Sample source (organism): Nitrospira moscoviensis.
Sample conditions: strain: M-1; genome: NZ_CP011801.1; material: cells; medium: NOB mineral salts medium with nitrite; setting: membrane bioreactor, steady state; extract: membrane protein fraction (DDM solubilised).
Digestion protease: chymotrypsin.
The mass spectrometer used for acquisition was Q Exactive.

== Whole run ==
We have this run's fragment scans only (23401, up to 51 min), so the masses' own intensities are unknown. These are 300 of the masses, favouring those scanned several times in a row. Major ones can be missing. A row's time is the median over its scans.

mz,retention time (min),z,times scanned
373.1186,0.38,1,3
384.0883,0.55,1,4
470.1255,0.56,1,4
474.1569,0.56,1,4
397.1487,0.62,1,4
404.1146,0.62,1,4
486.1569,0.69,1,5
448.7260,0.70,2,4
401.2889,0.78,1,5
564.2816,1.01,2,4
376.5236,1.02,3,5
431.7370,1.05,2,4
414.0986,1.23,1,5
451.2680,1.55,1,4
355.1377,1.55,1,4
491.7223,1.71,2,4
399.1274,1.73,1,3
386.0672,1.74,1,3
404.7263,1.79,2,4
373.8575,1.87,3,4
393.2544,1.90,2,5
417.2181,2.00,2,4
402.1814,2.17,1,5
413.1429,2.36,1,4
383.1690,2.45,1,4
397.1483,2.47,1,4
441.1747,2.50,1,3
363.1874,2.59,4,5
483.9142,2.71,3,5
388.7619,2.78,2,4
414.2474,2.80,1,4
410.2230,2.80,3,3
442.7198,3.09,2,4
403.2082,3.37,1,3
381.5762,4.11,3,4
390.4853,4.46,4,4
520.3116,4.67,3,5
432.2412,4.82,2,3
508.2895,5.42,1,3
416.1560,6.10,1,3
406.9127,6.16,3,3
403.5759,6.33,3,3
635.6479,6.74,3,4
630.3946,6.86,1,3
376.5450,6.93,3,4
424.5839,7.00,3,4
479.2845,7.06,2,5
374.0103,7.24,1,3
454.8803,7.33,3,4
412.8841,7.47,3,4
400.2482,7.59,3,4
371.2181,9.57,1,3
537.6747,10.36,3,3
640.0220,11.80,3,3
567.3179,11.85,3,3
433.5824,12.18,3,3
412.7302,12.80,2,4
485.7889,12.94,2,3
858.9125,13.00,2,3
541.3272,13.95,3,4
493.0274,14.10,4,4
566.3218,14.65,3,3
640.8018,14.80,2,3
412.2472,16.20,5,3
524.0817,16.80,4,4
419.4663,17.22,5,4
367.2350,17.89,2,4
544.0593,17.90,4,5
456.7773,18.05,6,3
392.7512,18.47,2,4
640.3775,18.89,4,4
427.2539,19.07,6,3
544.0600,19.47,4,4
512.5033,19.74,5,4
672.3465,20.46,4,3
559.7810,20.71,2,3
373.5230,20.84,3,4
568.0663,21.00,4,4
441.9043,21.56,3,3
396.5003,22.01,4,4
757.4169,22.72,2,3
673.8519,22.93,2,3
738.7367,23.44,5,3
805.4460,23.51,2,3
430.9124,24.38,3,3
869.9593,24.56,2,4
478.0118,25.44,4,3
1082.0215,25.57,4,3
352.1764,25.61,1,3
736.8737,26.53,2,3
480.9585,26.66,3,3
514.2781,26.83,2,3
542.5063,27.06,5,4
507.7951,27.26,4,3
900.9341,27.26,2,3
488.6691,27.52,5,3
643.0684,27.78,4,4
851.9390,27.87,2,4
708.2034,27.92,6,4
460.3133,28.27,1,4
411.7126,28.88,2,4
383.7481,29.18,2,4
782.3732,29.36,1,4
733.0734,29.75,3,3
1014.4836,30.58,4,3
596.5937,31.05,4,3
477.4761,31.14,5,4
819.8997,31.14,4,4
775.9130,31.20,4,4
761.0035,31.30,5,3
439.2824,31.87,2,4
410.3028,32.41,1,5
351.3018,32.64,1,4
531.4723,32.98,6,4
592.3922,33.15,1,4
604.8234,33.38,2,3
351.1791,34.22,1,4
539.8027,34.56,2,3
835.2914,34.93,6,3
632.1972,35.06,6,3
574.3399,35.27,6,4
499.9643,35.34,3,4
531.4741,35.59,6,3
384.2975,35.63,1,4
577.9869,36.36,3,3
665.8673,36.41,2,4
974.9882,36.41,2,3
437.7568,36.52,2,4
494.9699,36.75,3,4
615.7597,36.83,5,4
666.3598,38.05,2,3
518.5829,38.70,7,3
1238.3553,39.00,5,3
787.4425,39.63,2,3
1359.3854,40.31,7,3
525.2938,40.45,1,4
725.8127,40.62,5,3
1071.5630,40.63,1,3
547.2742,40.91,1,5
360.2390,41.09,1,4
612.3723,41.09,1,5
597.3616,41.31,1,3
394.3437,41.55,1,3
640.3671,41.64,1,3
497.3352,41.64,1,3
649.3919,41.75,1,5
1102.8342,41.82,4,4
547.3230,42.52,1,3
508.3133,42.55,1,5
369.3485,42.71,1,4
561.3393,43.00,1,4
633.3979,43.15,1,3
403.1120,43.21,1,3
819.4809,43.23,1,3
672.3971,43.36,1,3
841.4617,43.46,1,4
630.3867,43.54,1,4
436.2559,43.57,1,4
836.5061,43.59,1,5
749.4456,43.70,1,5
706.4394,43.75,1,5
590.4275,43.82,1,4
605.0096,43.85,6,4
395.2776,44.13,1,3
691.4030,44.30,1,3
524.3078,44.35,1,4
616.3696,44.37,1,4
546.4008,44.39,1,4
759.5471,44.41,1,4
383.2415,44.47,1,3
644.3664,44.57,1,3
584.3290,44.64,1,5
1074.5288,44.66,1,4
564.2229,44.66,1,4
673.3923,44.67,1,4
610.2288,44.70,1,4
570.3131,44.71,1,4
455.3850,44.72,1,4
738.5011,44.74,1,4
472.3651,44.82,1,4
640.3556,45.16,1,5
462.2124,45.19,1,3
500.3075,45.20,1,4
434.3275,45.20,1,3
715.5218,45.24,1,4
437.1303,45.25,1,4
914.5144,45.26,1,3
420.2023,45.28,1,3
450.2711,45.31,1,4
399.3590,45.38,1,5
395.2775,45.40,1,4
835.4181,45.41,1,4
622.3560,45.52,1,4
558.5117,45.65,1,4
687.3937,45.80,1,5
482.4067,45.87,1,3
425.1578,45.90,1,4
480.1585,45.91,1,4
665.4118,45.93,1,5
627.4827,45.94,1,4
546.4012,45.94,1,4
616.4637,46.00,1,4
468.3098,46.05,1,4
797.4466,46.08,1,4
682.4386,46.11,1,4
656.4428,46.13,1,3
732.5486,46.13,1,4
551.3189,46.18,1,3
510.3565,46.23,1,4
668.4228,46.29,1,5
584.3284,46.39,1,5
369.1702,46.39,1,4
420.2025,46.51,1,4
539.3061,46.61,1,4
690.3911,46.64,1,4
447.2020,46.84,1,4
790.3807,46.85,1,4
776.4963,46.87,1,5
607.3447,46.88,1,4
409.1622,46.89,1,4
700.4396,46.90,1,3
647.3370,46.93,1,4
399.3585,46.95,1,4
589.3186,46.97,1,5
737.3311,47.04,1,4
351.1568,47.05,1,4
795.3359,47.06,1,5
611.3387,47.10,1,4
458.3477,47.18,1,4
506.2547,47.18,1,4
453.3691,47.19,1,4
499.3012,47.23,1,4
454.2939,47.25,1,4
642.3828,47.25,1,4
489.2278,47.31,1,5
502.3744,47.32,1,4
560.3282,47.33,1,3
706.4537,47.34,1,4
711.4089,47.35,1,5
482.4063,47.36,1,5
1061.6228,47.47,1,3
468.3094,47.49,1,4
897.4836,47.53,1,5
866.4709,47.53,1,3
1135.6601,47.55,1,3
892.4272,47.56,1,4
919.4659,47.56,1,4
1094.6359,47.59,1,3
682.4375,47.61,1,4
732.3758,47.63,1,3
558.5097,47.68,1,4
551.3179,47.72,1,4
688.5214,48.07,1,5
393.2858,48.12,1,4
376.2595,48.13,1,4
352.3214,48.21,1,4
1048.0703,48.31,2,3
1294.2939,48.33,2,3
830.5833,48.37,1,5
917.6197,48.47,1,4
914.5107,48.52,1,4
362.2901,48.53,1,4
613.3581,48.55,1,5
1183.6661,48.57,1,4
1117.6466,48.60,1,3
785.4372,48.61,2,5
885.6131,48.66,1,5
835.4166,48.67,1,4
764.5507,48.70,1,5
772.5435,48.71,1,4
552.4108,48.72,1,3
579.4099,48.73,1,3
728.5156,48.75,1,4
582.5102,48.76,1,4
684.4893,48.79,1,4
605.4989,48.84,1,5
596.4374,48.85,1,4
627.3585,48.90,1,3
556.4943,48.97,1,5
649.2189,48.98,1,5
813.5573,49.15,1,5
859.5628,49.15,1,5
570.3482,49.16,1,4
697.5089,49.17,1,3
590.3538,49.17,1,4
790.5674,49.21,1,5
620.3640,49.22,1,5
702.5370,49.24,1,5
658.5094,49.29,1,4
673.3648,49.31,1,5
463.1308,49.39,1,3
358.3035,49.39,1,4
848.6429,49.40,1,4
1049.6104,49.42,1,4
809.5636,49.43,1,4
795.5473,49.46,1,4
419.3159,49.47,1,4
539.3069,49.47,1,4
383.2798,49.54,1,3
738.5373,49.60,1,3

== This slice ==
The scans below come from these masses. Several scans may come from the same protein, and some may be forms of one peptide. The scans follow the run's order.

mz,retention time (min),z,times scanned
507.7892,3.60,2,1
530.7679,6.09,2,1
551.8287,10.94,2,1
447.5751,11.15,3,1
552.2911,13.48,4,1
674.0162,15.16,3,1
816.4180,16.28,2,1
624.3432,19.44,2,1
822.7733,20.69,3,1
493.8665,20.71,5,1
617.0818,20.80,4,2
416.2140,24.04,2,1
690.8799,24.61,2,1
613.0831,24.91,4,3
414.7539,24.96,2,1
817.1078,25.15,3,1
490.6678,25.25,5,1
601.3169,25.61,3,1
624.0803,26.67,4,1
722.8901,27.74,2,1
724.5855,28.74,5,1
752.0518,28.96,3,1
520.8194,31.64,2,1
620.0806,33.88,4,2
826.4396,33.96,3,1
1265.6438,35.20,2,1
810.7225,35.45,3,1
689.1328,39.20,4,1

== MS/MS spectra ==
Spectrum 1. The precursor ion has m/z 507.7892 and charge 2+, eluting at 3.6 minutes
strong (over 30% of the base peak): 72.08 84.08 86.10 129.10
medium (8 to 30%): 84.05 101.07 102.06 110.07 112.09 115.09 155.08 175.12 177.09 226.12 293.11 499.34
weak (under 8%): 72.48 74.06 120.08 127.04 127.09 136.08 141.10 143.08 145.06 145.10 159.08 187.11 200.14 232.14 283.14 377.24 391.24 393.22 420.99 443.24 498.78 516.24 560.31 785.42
What each peak is: 177.09: y2 | 516.24: y7 | 499.34: b4 | 391.24: b8++ | 159.08: y2-H2O | 498.78: p-H2O++ | 74.06: Imm-T | 84.08: Imm-K-NH3 | 86.10: Imm-L/I | 112.09: Imm-R-NH3
Call: RLTKPGGAGSA (90%)
From: histidine kinase (NITMOv2_2232, A0A0K2GCH3)

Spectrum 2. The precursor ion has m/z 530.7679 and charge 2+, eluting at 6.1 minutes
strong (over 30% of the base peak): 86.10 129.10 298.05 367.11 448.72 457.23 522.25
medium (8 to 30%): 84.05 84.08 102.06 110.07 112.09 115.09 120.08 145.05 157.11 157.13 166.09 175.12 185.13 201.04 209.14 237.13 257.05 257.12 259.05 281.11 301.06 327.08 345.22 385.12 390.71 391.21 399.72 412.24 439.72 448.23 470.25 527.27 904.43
What each peak is: 166.09: y1 | 281.11: y2 | 904.43: y8 | 470.25: b4 | 527.27: b5 | 390.71: b7++ | 448.23: b8++ | 439.72: b8-NH3++ | 522.25: p-NH3++ | 84.05: Imm-Q-NH3 | 112.09: Imm-R-NH3 | 120.08: Imm-F
Call: RQANGPRDF (99%)
From: Putative TonB-dependent receptor (NITMOv2_0554, A0A0K2G7T3)

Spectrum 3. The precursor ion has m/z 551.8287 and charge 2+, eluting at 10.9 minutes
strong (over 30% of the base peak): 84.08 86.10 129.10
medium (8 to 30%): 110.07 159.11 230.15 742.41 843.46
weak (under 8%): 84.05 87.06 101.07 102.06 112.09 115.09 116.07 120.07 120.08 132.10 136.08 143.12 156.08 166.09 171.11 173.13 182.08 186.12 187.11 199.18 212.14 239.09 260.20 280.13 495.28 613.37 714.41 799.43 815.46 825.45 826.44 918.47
What each peak is: 132.10: y1 | 260.20: y2 | 495.28: y8++ | 613.37: b5 | 742.41: b6 | 843.46: b7 | 825.45: b7-H2O | 199.18: a2 | 714.41: a6 | 815.46: a7 | 84.05: Imm-E-H2O | 84.08: Imm-K-NH3 | 86.10: Imm-L/I | 102.06: Imm-E | 112.09: Imm-R-NH3
Call: IIRETETKL (99%)
From: Putative Type IV pili biogenesis protein PilQ (NITMOv2_1246, A0A0K2G9X9)

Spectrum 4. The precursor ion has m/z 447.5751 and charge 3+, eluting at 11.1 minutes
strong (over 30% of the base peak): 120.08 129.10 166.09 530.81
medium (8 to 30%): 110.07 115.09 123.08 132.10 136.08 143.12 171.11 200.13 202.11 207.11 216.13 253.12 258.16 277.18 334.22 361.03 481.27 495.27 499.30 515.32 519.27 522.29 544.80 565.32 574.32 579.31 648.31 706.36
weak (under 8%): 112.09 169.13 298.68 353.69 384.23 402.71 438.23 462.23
What each peak is: 166.09: y1 | 253.12: y2 | 495.27: b8++ | 544.80: b9++ | 579.31: b10-H2O++ | 112.09: Imm-R-NH3 | 120.08: Imm-F
Call: RFQKRSEGVSF (90%)
From: Putative TonB-dependent receptor (NITMOv2_0554, A0A0K2G7T3)

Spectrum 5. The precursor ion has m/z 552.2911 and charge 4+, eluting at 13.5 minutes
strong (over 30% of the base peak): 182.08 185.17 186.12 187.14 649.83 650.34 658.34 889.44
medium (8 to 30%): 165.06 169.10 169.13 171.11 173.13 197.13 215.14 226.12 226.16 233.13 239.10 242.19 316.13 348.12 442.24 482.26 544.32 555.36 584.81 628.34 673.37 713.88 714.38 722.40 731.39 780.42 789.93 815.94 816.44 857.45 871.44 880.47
What each peak is: 182.08: y1 | 780.42: y14++ | 815.94: y15++ | 880.47: y16++ | 186.12: b2 | 816.44: b8 | 169.10: b2-NH3 | 316.13: b3-NH3 | 442.24: int. EGRV
Call: GKM[Oxidation]IEAVARQPEAEGRVGKY at M+1 (90%)
From: ATP synthase subunit c (atpE, A0A0K2GHY7)

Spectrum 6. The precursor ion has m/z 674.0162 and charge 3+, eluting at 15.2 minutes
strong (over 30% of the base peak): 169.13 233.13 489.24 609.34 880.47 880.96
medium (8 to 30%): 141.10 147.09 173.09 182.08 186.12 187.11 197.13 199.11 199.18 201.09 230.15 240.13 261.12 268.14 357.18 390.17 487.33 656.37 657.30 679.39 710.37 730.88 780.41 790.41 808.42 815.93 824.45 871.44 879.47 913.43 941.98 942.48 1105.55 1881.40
What each peak is: 182.08: y1 | 679.39: y6 | 808.42: y7 | 879.47: y8 | 1105.55: y10 | 730.88: y13++ | 780.41: y14++ | 815.93: y15++ | 261.12: b2 | 390.17: b3 | 790.41: y7-H2O | 871.44: y16-H2O++ | 197.13: b2-CH4SO | 233.13: a2
Call: M[Oxidation]IEAVARQPEAEGRVGKY (99%)
From: ATP synthase subunit c (atpE, A0A0K2GHY7)

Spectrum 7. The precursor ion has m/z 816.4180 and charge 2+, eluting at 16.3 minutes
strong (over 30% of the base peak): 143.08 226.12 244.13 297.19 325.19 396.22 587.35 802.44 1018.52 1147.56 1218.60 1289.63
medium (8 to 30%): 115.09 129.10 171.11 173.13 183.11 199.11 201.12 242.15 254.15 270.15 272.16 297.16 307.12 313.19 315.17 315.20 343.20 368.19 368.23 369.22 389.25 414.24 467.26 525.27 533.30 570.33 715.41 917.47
What each peak is: 389.25: y3 | 587.35: y5 | 715.41: y6 | 802.44: y7 | 917.47: y8 | 1018.52: y9 | 1147.56: y10 | 1218.60: y11 | 1289.63: y12 | 143.08: b2 | 244.13: b3 | 343.20: b4 | 414.24: b5 | 570.33: y5-NH3 | 226.12: b3-H2O | 325.19: b4-H2O | 396.22: b5-H2O | 467.26: b6-H2O | 115.09: a2 | 315.20: a4 | 171.11: int. VA | 173.13: int. TV-CO | 183.11: int. TV-H2O | 199.11: int. PT | 201.12: int. TV | 242.15: int. VAA | 254.15: int. ATV-H2O | 272.16: int. ATV
Call: AATVAAETDSQPTRTL (99%)
From: Putative TonB-dependent receptor (NITMOv2_0554, A0A0K2G7T3)

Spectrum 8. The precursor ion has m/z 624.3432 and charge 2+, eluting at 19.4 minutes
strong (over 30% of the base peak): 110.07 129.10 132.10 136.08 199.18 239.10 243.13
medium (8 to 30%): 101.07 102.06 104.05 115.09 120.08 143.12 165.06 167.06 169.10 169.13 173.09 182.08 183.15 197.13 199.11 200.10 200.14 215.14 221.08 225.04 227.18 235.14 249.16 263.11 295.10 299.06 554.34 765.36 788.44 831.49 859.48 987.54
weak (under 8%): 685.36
What each peak is: 132.10: y1 | 788.44: b6 | 859.48: b7 | 987.54: b8 | 243.13: y2-H2O | 249.16: a2 | 831.49: a7 | 101.07: Imm-Q | 102.06: Imm-E | 136.08: Imm-Y
Call: YIRNLQAQEL (85%)
From: Putative Type IV pili biogenesis protein PilQ (NITMOv2_1246, A0A0K2G9X9)

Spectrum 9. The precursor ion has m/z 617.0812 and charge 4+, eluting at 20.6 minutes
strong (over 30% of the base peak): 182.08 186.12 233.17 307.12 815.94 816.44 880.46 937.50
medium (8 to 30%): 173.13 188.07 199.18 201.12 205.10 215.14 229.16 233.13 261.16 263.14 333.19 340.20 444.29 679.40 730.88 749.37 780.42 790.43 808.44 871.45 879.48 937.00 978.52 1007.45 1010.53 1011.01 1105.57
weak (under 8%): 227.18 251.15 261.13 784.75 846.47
Compared with scan 6, the neutral mass is about 445.27 Da heavier. Recurring here: scan 6's y1, y6, y7, y8, y10, y13++, y14++ and y15++.
What each peak is: 182.08: y1 | 679.40: y6 | 340.20: y6++ | 808.44: y7 | 879.48: y8 | 1105.57: y10 | 730.88: y13++ | 780.42: y14++ | 815.94: y15++ | 880.46: y16++ | 937.00: y17++ | 1010.53: y18++ | 784.75: y21+++ | 261.16: b2 | 790.43: y7-H2O | 871.45: y16-H2O++ | 978.52: y18-CH4SO++ | 233.17: a2 | 186.12: int. GK | 205.10: int. FG | 233.13: int. M[Oxidation]I-CO | 261.13: int. M[Oxidation]I | 333.19: int. FGK | 816.44: y15++ M+1 | 937.50: y17++ M+1
Call: IFGKM[Oxidation]IEAVARQPEAEGRVGKY (99%)
From: ATP synthase subunit c (atpE, A0A0K2GHY7)

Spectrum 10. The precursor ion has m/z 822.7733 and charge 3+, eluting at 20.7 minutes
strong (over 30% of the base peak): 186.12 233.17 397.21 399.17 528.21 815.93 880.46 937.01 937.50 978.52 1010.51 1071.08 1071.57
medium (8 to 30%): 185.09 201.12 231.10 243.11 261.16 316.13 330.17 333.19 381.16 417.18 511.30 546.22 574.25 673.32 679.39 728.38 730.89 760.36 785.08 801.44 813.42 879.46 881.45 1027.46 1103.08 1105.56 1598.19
What each peak is: 679.39: y6 | 879.46: y8 | 1105.56: y10 | 730.89: y13++ | 815.93: y15++ | 880.46: y16++ | 937.01: y17++ | 1010.51: y18++ | 1103.08: y20++ | 261.16: b2 | 978.52: y18-CH4SO++ | 233.17: a2 | 333.19: int. FGK | 937.50: y17++ M+1
Call: IFGKM[Oxidation]IEAVARQPEAEGRVGKY at M+1 (90%)
From: ATP synthase subunit c (atpE, A0A0K2GHY7)

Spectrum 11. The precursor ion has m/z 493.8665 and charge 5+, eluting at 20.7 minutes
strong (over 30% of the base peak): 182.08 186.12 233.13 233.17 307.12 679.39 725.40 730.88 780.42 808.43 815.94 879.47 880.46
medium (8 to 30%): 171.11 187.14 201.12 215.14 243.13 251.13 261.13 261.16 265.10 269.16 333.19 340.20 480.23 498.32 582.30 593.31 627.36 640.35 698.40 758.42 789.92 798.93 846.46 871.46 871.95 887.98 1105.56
The same neutral mass as scan 9, at another charge and at about the same time. Recurring here: that scan's y6++, y7, y8, y10, y13++, y14++, y15++ and y16++.
What each peak is: 182.08: y1 | 679.39: y6 | 340.20: y6++ | 808.43: y7 | 879.47: y8 | 1105.56: y10 | 730.88: y13++ | 780.42: y14++ | 815.94: y15++ | 880.46: y16++ | 261.16: b2 | 593.31: b5 | 871.46: y16-H2O++ | 871.95: y16-NH3++ | 233.17: a2 | 171.11: int. AV | 186.12: int. GK | 215.14: int. IE-CO | 233.13: int. M[Oxidation]I-CO | 243.13: int. IE | 261.13: int. M[Oxidation]I | 333.19: int. FGK | 480.23: int. FGKM[Oxidation]
Call: IFGKM[Oxidation]IEAVARQPEAEGRVGKY (99%)
From: ATP synthase subunit c (atpE, A0A0K2GHY7)

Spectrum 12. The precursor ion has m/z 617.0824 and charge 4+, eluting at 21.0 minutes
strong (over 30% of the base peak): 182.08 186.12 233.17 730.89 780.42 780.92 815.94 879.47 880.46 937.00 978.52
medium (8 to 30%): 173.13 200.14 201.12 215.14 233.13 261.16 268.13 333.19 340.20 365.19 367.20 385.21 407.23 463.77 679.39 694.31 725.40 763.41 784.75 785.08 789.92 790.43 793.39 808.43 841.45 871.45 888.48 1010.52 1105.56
The same neutral mass as scan 11, at another charge and at about the same time. Shared peaks include that scan's y6++, y7, y8, y10, y13++, y14++, y15++ and y16++.
What each peak is: 182.08: y1 | 367.20: y3 | 679.39: y6 | 340.20: y6++ | 808.43: y7 | 879.47: y8 | 1105.56: y10 | 730.89: y13++ | 780.42: y14++ | 815.94: y15++ | 880.46: y16++ | 937.00: y17++ | 1010.52: y18++ | 784.75: y21+++ | 261.16: b2 | 790.43: y7-H2O | 871.45: y16-H2O++ | 978.52: y18-CH4SO++ | 233.17: a2 | 186.12: int. GK | 333.19: int. FGK | 780.92: y14++ M+1 | 785.08: y21+++ M+1
Call: IFGKM[Oxidation]IEAVARQPEAEGRVGKY (99%)
From: ATP synthase subunit c (atpE, A0A0K2GHY7)

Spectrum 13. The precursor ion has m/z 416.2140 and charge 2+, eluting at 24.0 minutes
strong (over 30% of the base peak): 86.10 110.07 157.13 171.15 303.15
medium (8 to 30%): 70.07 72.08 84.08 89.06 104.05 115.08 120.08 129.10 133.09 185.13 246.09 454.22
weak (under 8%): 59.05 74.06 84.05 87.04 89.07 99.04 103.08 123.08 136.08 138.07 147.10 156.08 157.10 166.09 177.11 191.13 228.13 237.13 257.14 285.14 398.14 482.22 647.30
What each peak is: no ion series assigned
Call: no peptide assigned

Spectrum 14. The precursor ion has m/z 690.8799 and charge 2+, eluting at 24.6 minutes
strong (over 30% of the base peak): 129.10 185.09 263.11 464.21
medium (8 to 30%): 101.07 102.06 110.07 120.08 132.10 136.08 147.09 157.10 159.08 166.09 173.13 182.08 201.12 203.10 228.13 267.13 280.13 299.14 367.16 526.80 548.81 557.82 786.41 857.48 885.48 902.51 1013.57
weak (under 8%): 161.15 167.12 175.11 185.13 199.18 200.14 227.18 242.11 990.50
What each peak is: no ion series assigned
Call: no reliable match

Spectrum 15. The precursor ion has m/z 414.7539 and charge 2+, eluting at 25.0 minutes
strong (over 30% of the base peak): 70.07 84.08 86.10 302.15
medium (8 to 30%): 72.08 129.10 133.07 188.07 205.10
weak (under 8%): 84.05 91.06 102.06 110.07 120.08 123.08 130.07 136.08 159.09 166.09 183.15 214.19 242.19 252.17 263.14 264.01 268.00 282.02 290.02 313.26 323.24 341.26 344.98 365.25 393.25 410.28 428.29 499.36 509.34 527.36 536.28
What each peak is: 205.10: y1 | 302.15: y2 | 242.19: b2 | 341.26: b3 | 428.29: b4 | 527.36: b5 | 323.24: b3-H2O | 410.28: b4-H2O | 509.34: b5-H2O | 214.19: a2 | 313.26: a3 | 499.36: a5 | 70.07: Imm-P | 72.08: Imm-V | 84.08: Imm-K-NH3 | 86.10: Imm-L/I | 159.09: Imm-W
Call: KLVSVPW (99%)
From: Putative Type IV pili biogenesis protein PilQ (NITMOv2_1246, A0A0K2G9X9)

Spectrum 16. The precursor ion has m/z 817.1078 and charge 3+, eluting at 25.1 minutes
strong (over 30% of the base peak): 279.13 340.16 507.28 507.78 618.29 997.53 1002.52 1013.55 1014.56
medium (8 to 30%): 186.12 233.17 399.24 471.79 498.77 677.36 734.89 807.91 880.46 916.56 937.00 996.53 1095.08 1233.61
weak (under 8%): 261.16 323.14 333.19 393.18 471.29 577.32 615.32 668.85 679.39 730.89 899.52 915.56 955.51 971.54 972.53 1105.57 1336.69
Relative to scan 9, the neutral mass is about 15.99 Da lighter. Recurring here: that scan's b2, y6, y10, y13++, y16++ and y17++. Shifted by that mass, divided by the ion's charge: scan 9's y18++ to 1002.52.
What each peak is: 679.39: y6 | 1105.57: y10 | 730.89: y13++ | 880.46: y16++ | 937.00: y17++ | 1002.52: y18++ | 1095.08: y20++ | 261.16: b2 | 577.32: b5 | 971.54: b9-H2O | 972.53: b9-NH3 | 233.17: a2 | 333.19: int. FGK
Call: IFGKMIEAVARQPEAEGRVGKY (90%)
From: ATP synthase subunit c (atpE, A0A0K2GHY7)

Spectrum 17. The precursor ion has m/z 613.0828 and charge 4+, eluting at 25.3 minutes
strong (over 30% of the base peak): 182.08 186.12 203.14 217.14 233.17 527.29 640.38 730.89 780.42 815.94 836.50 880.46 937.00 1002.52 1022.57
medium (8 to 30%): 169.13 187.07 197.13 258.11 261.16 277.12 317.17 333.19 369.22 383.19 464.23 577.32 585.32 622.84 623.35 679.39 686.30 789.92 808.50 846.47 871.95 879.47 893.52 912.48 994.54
Same neutral mass as scan 16, at another charge and at about the same time. Recurring here: scan 16's b2, b5, y6, y13++, y16++, y17++ and y18++.
What each peak is: 182.08: y1 | 679.39: y6 | 879.47: y8 | 730.89: y13++ | 780.42: y14++ | 815.94: y15++ | 880.46: y16++ | 937.00: y17++ | 1002.52: y18++ | 261.16: b2 | 577.32: b5 | 871.95: y16-NH3++ | 233.17: a2 | 186.12: int. GK | 187.07: int. EG | 258.11: int. AEG | 317.17: int. GKM | 333.19: int. FGK | 464.23: int. FGKM
Call: IFGKMIEAVARQPEAEGRVGKY (90%)
From: ATP synthase subunit c (atpE, A0A0K2GHY7)

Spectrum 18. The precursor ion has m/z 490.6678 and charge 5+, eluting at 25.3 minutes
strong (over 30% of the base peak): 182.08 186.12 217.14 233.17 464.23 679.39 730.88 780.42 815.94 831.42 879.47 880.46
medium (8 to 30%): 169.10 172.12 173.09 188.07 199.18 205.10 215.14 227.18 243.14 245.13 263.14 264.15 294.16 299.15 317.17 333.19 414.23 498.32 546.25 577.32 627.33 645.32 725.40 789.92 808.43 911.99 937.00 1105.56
The same neutral mass as scan 17, at another charge and at about the same time. Recurring here: that scan's y1, y6, y8, y13++, y14++, y15++, y16++ and y17++.
What each peak is: 182.08: y1 | 679.39: y6 | 808.43: y7 | 879.47: y8 | 1105.56: y10 | 730.88: y13++ | 780.42: y14++ | 815.94: y15++ | 880.46: y16++ | 937.00: y17++ | 577.32: b5 | 233.17: a2 | 317.17: int. GKM | 333.19: int. FGK | 464.23: int. FGKM
Call: IFGKMIEAVARQPEAEGRVGKY (90%)
From: ATP synthase subunit c (atpE, A0A0K2GHY7)

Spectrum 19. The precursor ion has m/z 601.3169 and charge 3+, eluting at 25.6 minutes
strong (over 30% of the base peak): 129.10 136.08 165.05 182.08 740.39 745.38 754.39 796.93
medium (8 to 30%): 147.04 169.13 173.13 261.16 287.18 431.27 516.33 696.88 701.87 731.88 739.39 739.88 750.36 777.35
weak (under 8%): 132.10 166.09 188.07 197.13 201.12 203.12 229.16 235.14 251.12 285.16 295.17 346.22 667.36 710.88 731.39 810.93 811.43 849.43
What each peak is: 182.08: y1 | 295.17: y2 | 750.36: b6 | 849.43: b7 | 667.36: b12++ | 710.88: b13++ | 754.39: b14++ | 810.93: b15++ | 701.87: b13-H2O++ | 745.38: b14-H2O++ | 251.12: a2 | 173.13: int. SL-CO | 201.12: int. SL | 136.08: Imm-Y
Call: FMRSVEVIRGASSSLY (90%)
From: Putative TonB-dependent receptor (NITMOv2_0554, A0A0K2G7T3)

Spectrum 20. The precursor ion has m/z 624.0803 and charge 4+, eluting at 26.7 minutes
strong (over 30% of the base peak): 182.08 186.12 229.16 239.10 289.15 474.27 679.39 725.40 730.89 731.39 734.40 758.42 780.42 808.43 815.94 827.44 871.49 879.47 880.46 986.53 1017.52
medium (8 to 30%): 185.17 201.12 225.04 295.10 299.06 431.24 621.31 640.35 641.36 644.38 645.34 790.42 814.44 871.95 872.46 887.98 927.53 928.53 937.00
Against scan 12, the neutral mass is about 27.99 Da heavier. Shared peaks include scan 12's y6, y7, y8, y13++, y14++, y15++, y16++ and y17++. Moved by the same mass: that scan's b2 to 289.15.
What each peak is: 182.08: y1 | 679.39: y6 | 808.43: y7 | 879.47: y8 | 730.89: y13++ | 780.42: y14++ | 815.94: y15++ | 880.46: y16++ | 937.00: y17++ | 289.15: b2 | 474.27: b4 | 621.31: b5 | 734.40: b6 | 790.42: y7-H2O | 431.24: y8-H2O++ | 871.95: y16-NH3++ | 186.12: int. GK | 731.39: y13++ M+1 | 872.46: y16-NH3++ M+1
Call: [Formyl]-IFGKM[Oxidation]IEAVARQPEAEGRVGKY (80%)
From: ATP synthase subunit c (atpE, A0A0K2GHY7), if the peptide is right

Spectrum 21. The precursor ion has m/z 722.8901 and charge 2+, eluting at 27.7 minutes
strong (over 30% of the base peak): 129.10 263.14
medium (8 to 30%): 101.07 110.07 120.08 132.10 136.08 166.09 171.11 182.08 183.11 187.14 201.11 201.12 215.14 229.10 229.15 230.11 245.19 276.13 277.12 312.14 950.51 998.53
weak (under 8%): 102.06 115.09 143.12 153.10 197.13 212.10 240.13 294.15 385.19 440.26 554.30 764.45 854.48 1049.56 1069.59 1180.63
What each peak is: 166.09: y1 | 294.15: y2 | 440.26: b4 | 554.30: b5 | 764.45: b7 | 950.51: b9 | 1049.56: b10 | 276.13: y2-H2O | 277.12: y2-NH3 | 101.07: Imm-Q | 102.06: Imm-E | 120.08: Imm-F
Call: SPVRNPLGEVTQF at M+1 (99%)
From: histidine kinase (NITMOv2_0173, A0A0K2G6N9)

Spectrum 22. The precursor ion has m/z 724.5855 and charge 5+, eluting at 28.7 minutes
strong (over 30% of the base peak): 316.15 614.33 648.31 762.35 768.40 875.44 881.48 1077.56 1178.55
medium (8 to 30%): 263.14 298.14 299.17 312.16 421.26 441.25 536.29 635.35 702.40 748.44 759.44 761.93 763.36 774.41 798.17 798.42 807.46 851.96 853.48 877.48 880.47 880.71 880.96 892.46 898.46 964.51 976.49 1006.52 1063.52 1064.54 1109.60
What each peak is: 421.26: y3 | 536.29: y4 | 635.35: y5 | 748.44: y6 | 877.48: y7 | 1006.52: y8 | 1077.56: y9 | 774.41: y20+++ | 964.51: y25+++ | 316.15: b3 | 298.14: b3-H2O | 299.17: int. LAN
Call: VDTLANIAKQQDEEARAKDSKTKAEELVDRVF at M+1 (90%)
From: Putative Type IV pili biogenesis protein PilQ (NITMOv2_1246, A0A0K2G9X9)

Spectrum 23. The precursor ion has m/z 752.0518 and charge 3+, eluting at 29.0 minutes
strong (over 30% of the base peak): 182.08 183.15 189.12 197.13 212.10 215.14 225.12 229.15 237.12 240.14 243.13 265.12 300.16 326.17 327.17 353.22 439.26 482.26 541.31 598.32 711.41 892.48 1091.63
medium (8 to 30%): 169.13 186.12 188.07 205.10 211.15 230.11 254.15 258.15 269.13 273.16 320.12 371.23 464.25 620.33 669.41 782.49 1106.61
What each peak is: 189.12: y2 | 541.31: b5 | 669.41: b6 | 782.49: b7
Call: AVRDVKLYEDGFIQTQSDGL (60%)
From: Putative TonB-dependent receptor (NITMOv2_0554, A0A0K2G7T3), if the peptide is right

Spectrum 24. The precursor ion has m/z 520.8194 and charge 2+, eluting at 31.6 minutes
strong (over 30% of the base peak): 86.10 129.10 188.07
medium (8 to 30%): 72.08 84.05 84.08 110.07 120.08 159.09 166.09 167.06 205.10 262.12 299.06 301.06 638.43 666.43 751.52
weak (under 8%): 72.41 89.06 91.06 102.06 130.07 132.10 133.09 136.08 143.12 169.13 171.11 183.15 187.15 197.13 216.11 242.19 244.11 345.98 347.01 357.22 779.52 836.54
What each peak is: 205.10: y1 | 262.12: y2 | 357.22: b3 | 666.43: b6 | 779.52: b7 | 836.54: b8 | 244.11: y2-H2O | 638.43: a6 | 751.52: a7 | 72.08: Imm-V | 86.10: Imm-L/I | 159.09: Imm-W
Call: LSRIPVLGW (85%)
From: Putative Type IV pili biogenesis protein PilQ (NITMOv2_1246, A0A0K2G9X9)

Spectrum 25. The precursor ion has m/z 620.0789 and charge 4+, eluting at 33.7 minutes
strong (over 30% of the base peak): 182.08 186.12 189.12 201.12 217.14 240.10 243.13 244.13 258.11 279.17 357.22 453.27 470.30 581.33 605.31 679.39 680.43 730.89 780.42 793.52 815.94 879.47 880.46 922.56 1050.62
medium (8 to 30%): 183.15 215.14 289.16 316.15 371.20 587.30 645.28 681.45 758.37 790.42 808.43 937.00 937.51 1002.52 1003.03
Relative to scan 18, the neutral mass is about 27.98 Da heavier. Recurring here: scan 18's y6, y7, y8, y13++, y14++, y15++, y16++ and y17++. Shifted by that mass: that scan's b5 to 605.31.
What each peak is: 182.08: y1 | 679.39: y6 | 808.43: y7 | 879.47: y8 | 730.89: y13++ | 780.42: y14++ | 815.94: y15++ | 880.46: y16++ | 937.00: y17++ | 1002.52: y18++ | 289.16: b2 | 605.31: b5 | 790.42: y7-H2O | 240.10: int. AEG-H2O | 258.11: int. AEG | 371.20: int. EAVA
Call: [Formyl]-IFGKMIEAVARQPEAEGRVGKY (85%)
From: ATP synthase subunit c (atpE, A0A0K2GHY7)

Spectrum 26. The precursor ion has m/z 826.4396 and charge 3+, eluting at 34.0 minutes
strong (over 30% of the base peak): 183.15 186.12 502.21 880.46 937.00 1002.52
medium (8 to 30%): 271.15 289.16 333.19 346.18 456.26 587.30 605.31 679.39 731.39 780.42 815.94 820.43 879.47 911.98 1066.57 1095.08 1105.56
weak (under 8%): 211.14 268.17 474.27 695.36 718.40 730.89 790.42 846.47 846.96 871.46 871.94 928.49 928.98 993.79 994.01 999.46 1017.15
Same neutral mass as scan 25, at another charge and at about the same time. The peaks in common include that scan's y6, y8, y13++, y14++, y15++, y16++, y17++ and y18++.
What each peak is: 679.39: y6 | 879.47: y8 | 1105.56: y10 | 695.36: y12++ | 730.89: y13++ | 780.42: y14++ | 815.94: y15++ | 880.46: y16++ | 937.00: y17++ | 1002.52: y18++ | 1066.57: y19++ | 1095.08: y20++ | 289.16: b2 | 346.18: b3 | 474.27: b4 | 605.31: b5 | 718.40: b6 | 790.42: y7-H2O | 871.46: y16-H2O++ | 871.94: y16-NH3++ | 928.49: y17-NH3++ | 994.01: y18-NH3++ | 271.15: b2-H2O | 456.26: b4-H2O | 587.30: b5-H2O | 186.12: int. GK | 333.19: int. FGK | 731.39: y13++ M+1
Call: [Formyl]-IFGKMIEAVARQPEAEGRVGKY (85%)
From: ATP synthase subunit c (atpE, A0A0K2GHY7)

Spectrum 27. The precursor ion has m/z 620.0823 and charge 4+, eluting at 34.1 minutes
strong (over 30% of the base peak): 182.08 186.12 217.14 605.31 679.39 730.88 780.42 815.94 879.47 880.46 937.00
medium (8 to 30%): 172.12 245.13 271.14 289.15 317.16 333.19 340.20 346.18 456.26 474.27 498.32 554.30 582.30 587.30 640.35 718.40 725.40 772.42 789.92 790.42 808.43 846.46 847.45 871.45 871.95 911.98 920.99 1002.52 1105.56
Same neutral mass as scan 26, in a different charge state and at about the same time. Recurring here: scan 26's y8, y10, y13++, y14++, y15++, y16++, y17++ and y18++.
What each peak is: 182.08: y1 | 679.39: y6 | 340.20: y6++ | 808.43: y7 | 879.47: y8 | 1105.56: y10 | 730.88: y13++ | 780.42: y14++ | 815.94: y15++ | 880.46: y16++ | 937.00: y17++ | 1002.52: y18++ | 289.15: b2 | 346.18: b3 | 474.27: b4 | 605.31: b5 | 718.40: b6 | 790.42: y7-H2O | 871.45: y16-H2O++ | 871.95: y16-NH3++ | 271.14: b2-H2O | 456.26: b4-H2O | 186.12: int. GK | 217.14: int. MI-CO | 245.13: int. MI | 317.16: int. GKM | 333.19: int. FGK
Call: [Formyl]-IFGKMIEAVARQPEAEGRVGKY (90%)
From: ATP synthase subunit c (atpE, A0A0K2GHY7)

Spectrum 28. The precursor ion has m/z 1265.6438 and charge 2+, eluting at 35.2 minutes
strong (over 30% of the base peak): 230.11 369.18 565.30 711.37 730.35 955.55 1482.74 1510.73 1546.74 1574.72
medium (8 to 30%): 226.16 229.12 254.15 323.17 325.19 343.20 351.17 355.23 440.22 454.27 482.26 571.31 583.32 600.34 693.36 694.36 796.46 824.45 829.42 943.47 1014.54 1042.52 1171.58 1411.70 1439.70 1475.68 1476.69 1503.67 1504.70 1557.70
What each peak is: no ion series assigned
Call: no peptide assigned

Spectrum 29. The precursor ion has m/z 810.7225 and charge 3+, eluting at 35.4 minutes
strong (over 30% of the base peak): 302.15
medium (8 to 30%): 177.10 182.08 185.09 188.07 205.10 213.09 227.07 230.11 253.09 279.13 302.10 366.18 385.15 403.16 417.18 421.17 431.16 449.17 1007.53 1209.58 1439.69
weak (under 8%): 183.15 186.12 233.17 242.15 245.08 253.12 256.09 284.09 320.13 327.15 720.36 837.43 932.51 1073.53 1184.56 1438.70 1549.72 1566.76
What each peak is: 205.10: y1 | 302.15: y2 | 417.18: y3 | 245.08: b2 | 302.10: b3 | 449.17: b4 | 227.07: b2-H2O | 284.09: b3-H2O | 431.16: b4-H2O | 421.17: a4 | 185.09: int. DP-CO | 213.09: int. DP | 230.11: int. QT | 242.15: int. IQ | 253.09: int. HD | 320.13: int. DGF | 366.18: int. DIH
Call: EDGFIQTQSDGLSRLDIHDPW at M+1 (90%)
From: Putative TonB-dependent receptor (NITMOv2_0554, A0A0K2G7T3)

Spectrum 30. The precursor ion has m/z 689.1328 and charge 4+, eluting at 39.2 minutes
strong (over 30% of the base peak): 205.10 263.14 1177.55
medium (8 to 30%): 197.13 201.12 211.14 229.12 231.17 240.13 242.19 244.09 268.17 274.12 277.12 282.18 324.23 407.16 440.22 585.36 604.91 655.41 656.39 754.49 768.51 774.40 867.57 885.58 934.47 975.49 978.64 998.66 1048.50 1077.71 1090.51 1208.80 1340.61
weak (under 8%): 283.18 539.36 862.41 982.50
What each peak is: 231.17: y2 | 885.58: y8 | 998.66: y9 | 1208.80: y11 | 604.91: y11++ | 205.10: b2 | 407.16: b4 | 934.47: b16++ | 867.57: y8-H2O | 274.12: b3-H2O | 324.23: int. PIL
Call: GFSDIIRDSFNEYPILKEKVGIVL at M+1 (90%)
From: Uncharacterized protein (NITMOv2_3627, A0A0K2GGQ6)

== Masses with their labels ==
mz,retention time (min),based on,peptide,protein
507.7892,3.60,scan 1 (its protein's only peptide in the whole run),RLTKPGGAGSA,histidine kinase (A0A0K2GCH3) (rests on one peptide)
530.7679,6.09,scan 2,RQANGPRDF,Putative TonB-dependent receptor (A0A0K2G7T3)
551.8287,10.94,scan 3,IIRETETKL,Putative Type IV pili biogenesis protein PilQ (A0A0K2G9X9)
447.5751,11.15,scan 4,RFQKRSEGVSF,Putative TonB-dependent receptor (A0A0K2G7T3)
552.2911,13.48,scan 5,GKM[Oxidation]IEAVARQPEAEGRVGKY at M+1,atpE
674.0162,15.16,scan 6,M[Oxidation]IEAVARQPEAEGRVGKY,atpE
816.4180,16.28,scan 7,AATVAAETDSQPTRTL,Putative TonB-dependent receptor (A0A0K2G7T3)
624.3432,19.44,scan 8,YIRNLQAQEL,Putative Type IV pili biogenesis protein PilQ (A0A0K2G9X9)
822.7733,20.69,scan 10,IFGKM[Oxidation]IEAVARQPEAEGRVGKY at M+1,atpE
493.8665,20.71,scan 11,IFGKM[Oxidation]IEAVARQPEAEGRVGKY,atpE
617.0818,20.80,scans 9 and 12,IFGKM[Oxidation]IEAVARQPEAEGRVGKY,atpE
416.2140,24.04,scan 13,unknown,-
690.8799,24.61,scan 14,unknown,-
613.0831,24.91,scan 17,IFGKMIEAVARQPEAEGRVGKY,atpE
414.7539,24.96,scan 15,KLVSVPW,Putative Type IV pili biogenesis protein PilQ (A0A0K2G9X9)
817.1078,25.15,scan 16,IFGKMIEAVARQPEAEGRVGKY,atpE
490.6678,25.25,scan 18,IFGKMIEAVARQPEAEGRVGKY,atpE
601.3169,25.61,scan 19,FMRSVEVIRGASSSLY,Putative TonB-dependent receptor (A0A0K2G7T3)
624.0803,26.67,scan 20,[Formyl]-IFGKM[Oxidation]IEAVARQPEAEGRVGKY (uncertain),"atpE, if the peptide is right"
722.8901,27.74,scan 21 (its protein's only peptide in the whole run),SPVRNPLGEVTQF at M+1,histidine kinase (A0A0K2G6N9) (rests on one peptide)
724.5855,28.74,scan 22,VDTLANIAKQQDEEARAKDSKTKAEELVDRVF at M+1,Putative Type IV pili biogenesis protein PilQ (A0A0K2G9X9)
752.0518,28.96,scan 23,AVRDVKLYEDGFIQTQSDGL (uncertain),"Putative TonB-dependent receptor (A0A0K2G7T3), if the peptide is right"
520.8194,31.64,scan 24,LSRIPVLGW,Putative Type IV pili biogenesis protein PilQ (A0A0K2G9X9)
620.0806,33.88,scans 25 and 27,[Formyl]-IFGKMIEAVARQPEAEGRVGKY,atpE
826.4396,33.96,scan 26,[Formyl]-IFGKMIEAVARQPEAEGRVGKY,atpE
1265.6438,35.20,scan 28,unknown,-
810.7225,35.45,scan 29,EDGFIQTQSDGLSRLDIHDPW at M+1,Putative TonB-dependent receptor (A0A0K2G7T3)
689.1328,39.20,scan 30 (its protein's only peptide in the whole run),GFSDIIRDSFNEYPILKEKVGIVL at M+1,Uncharacterized protein (A0A0K2GGQ6) (rests on one peptide)

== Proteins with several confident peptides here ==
- Scans 2, 4, 7, 19 and 29: 5 peptides of Putative TonB-dependent receptor (NITMOv2_0554, A0A0K2G7T3). These scans cover residues 130-156, 169-177 and 199-235 of its 796 residues. Scan 23 may belong here too.
- Scans 3, 8, 15, 22 and 24: 5 peptides of Putative Type IV pili biogenesis protein PilQ (NITMOv2_1246, A0A0K2G9X9). These scans cover residues 275-281, 305-346, 370-378 and 623-631 of its 656 residues.
- Scans 5, 6, 9, 10, 11, 12, 16, 17, 18, 25, 26 and 27: 3 peptides of ATP synthase subunit c (atpE, A0A0K2GHY7). These scans cover residues 18-39 of its 66 residues. Scan 20 may belong here too.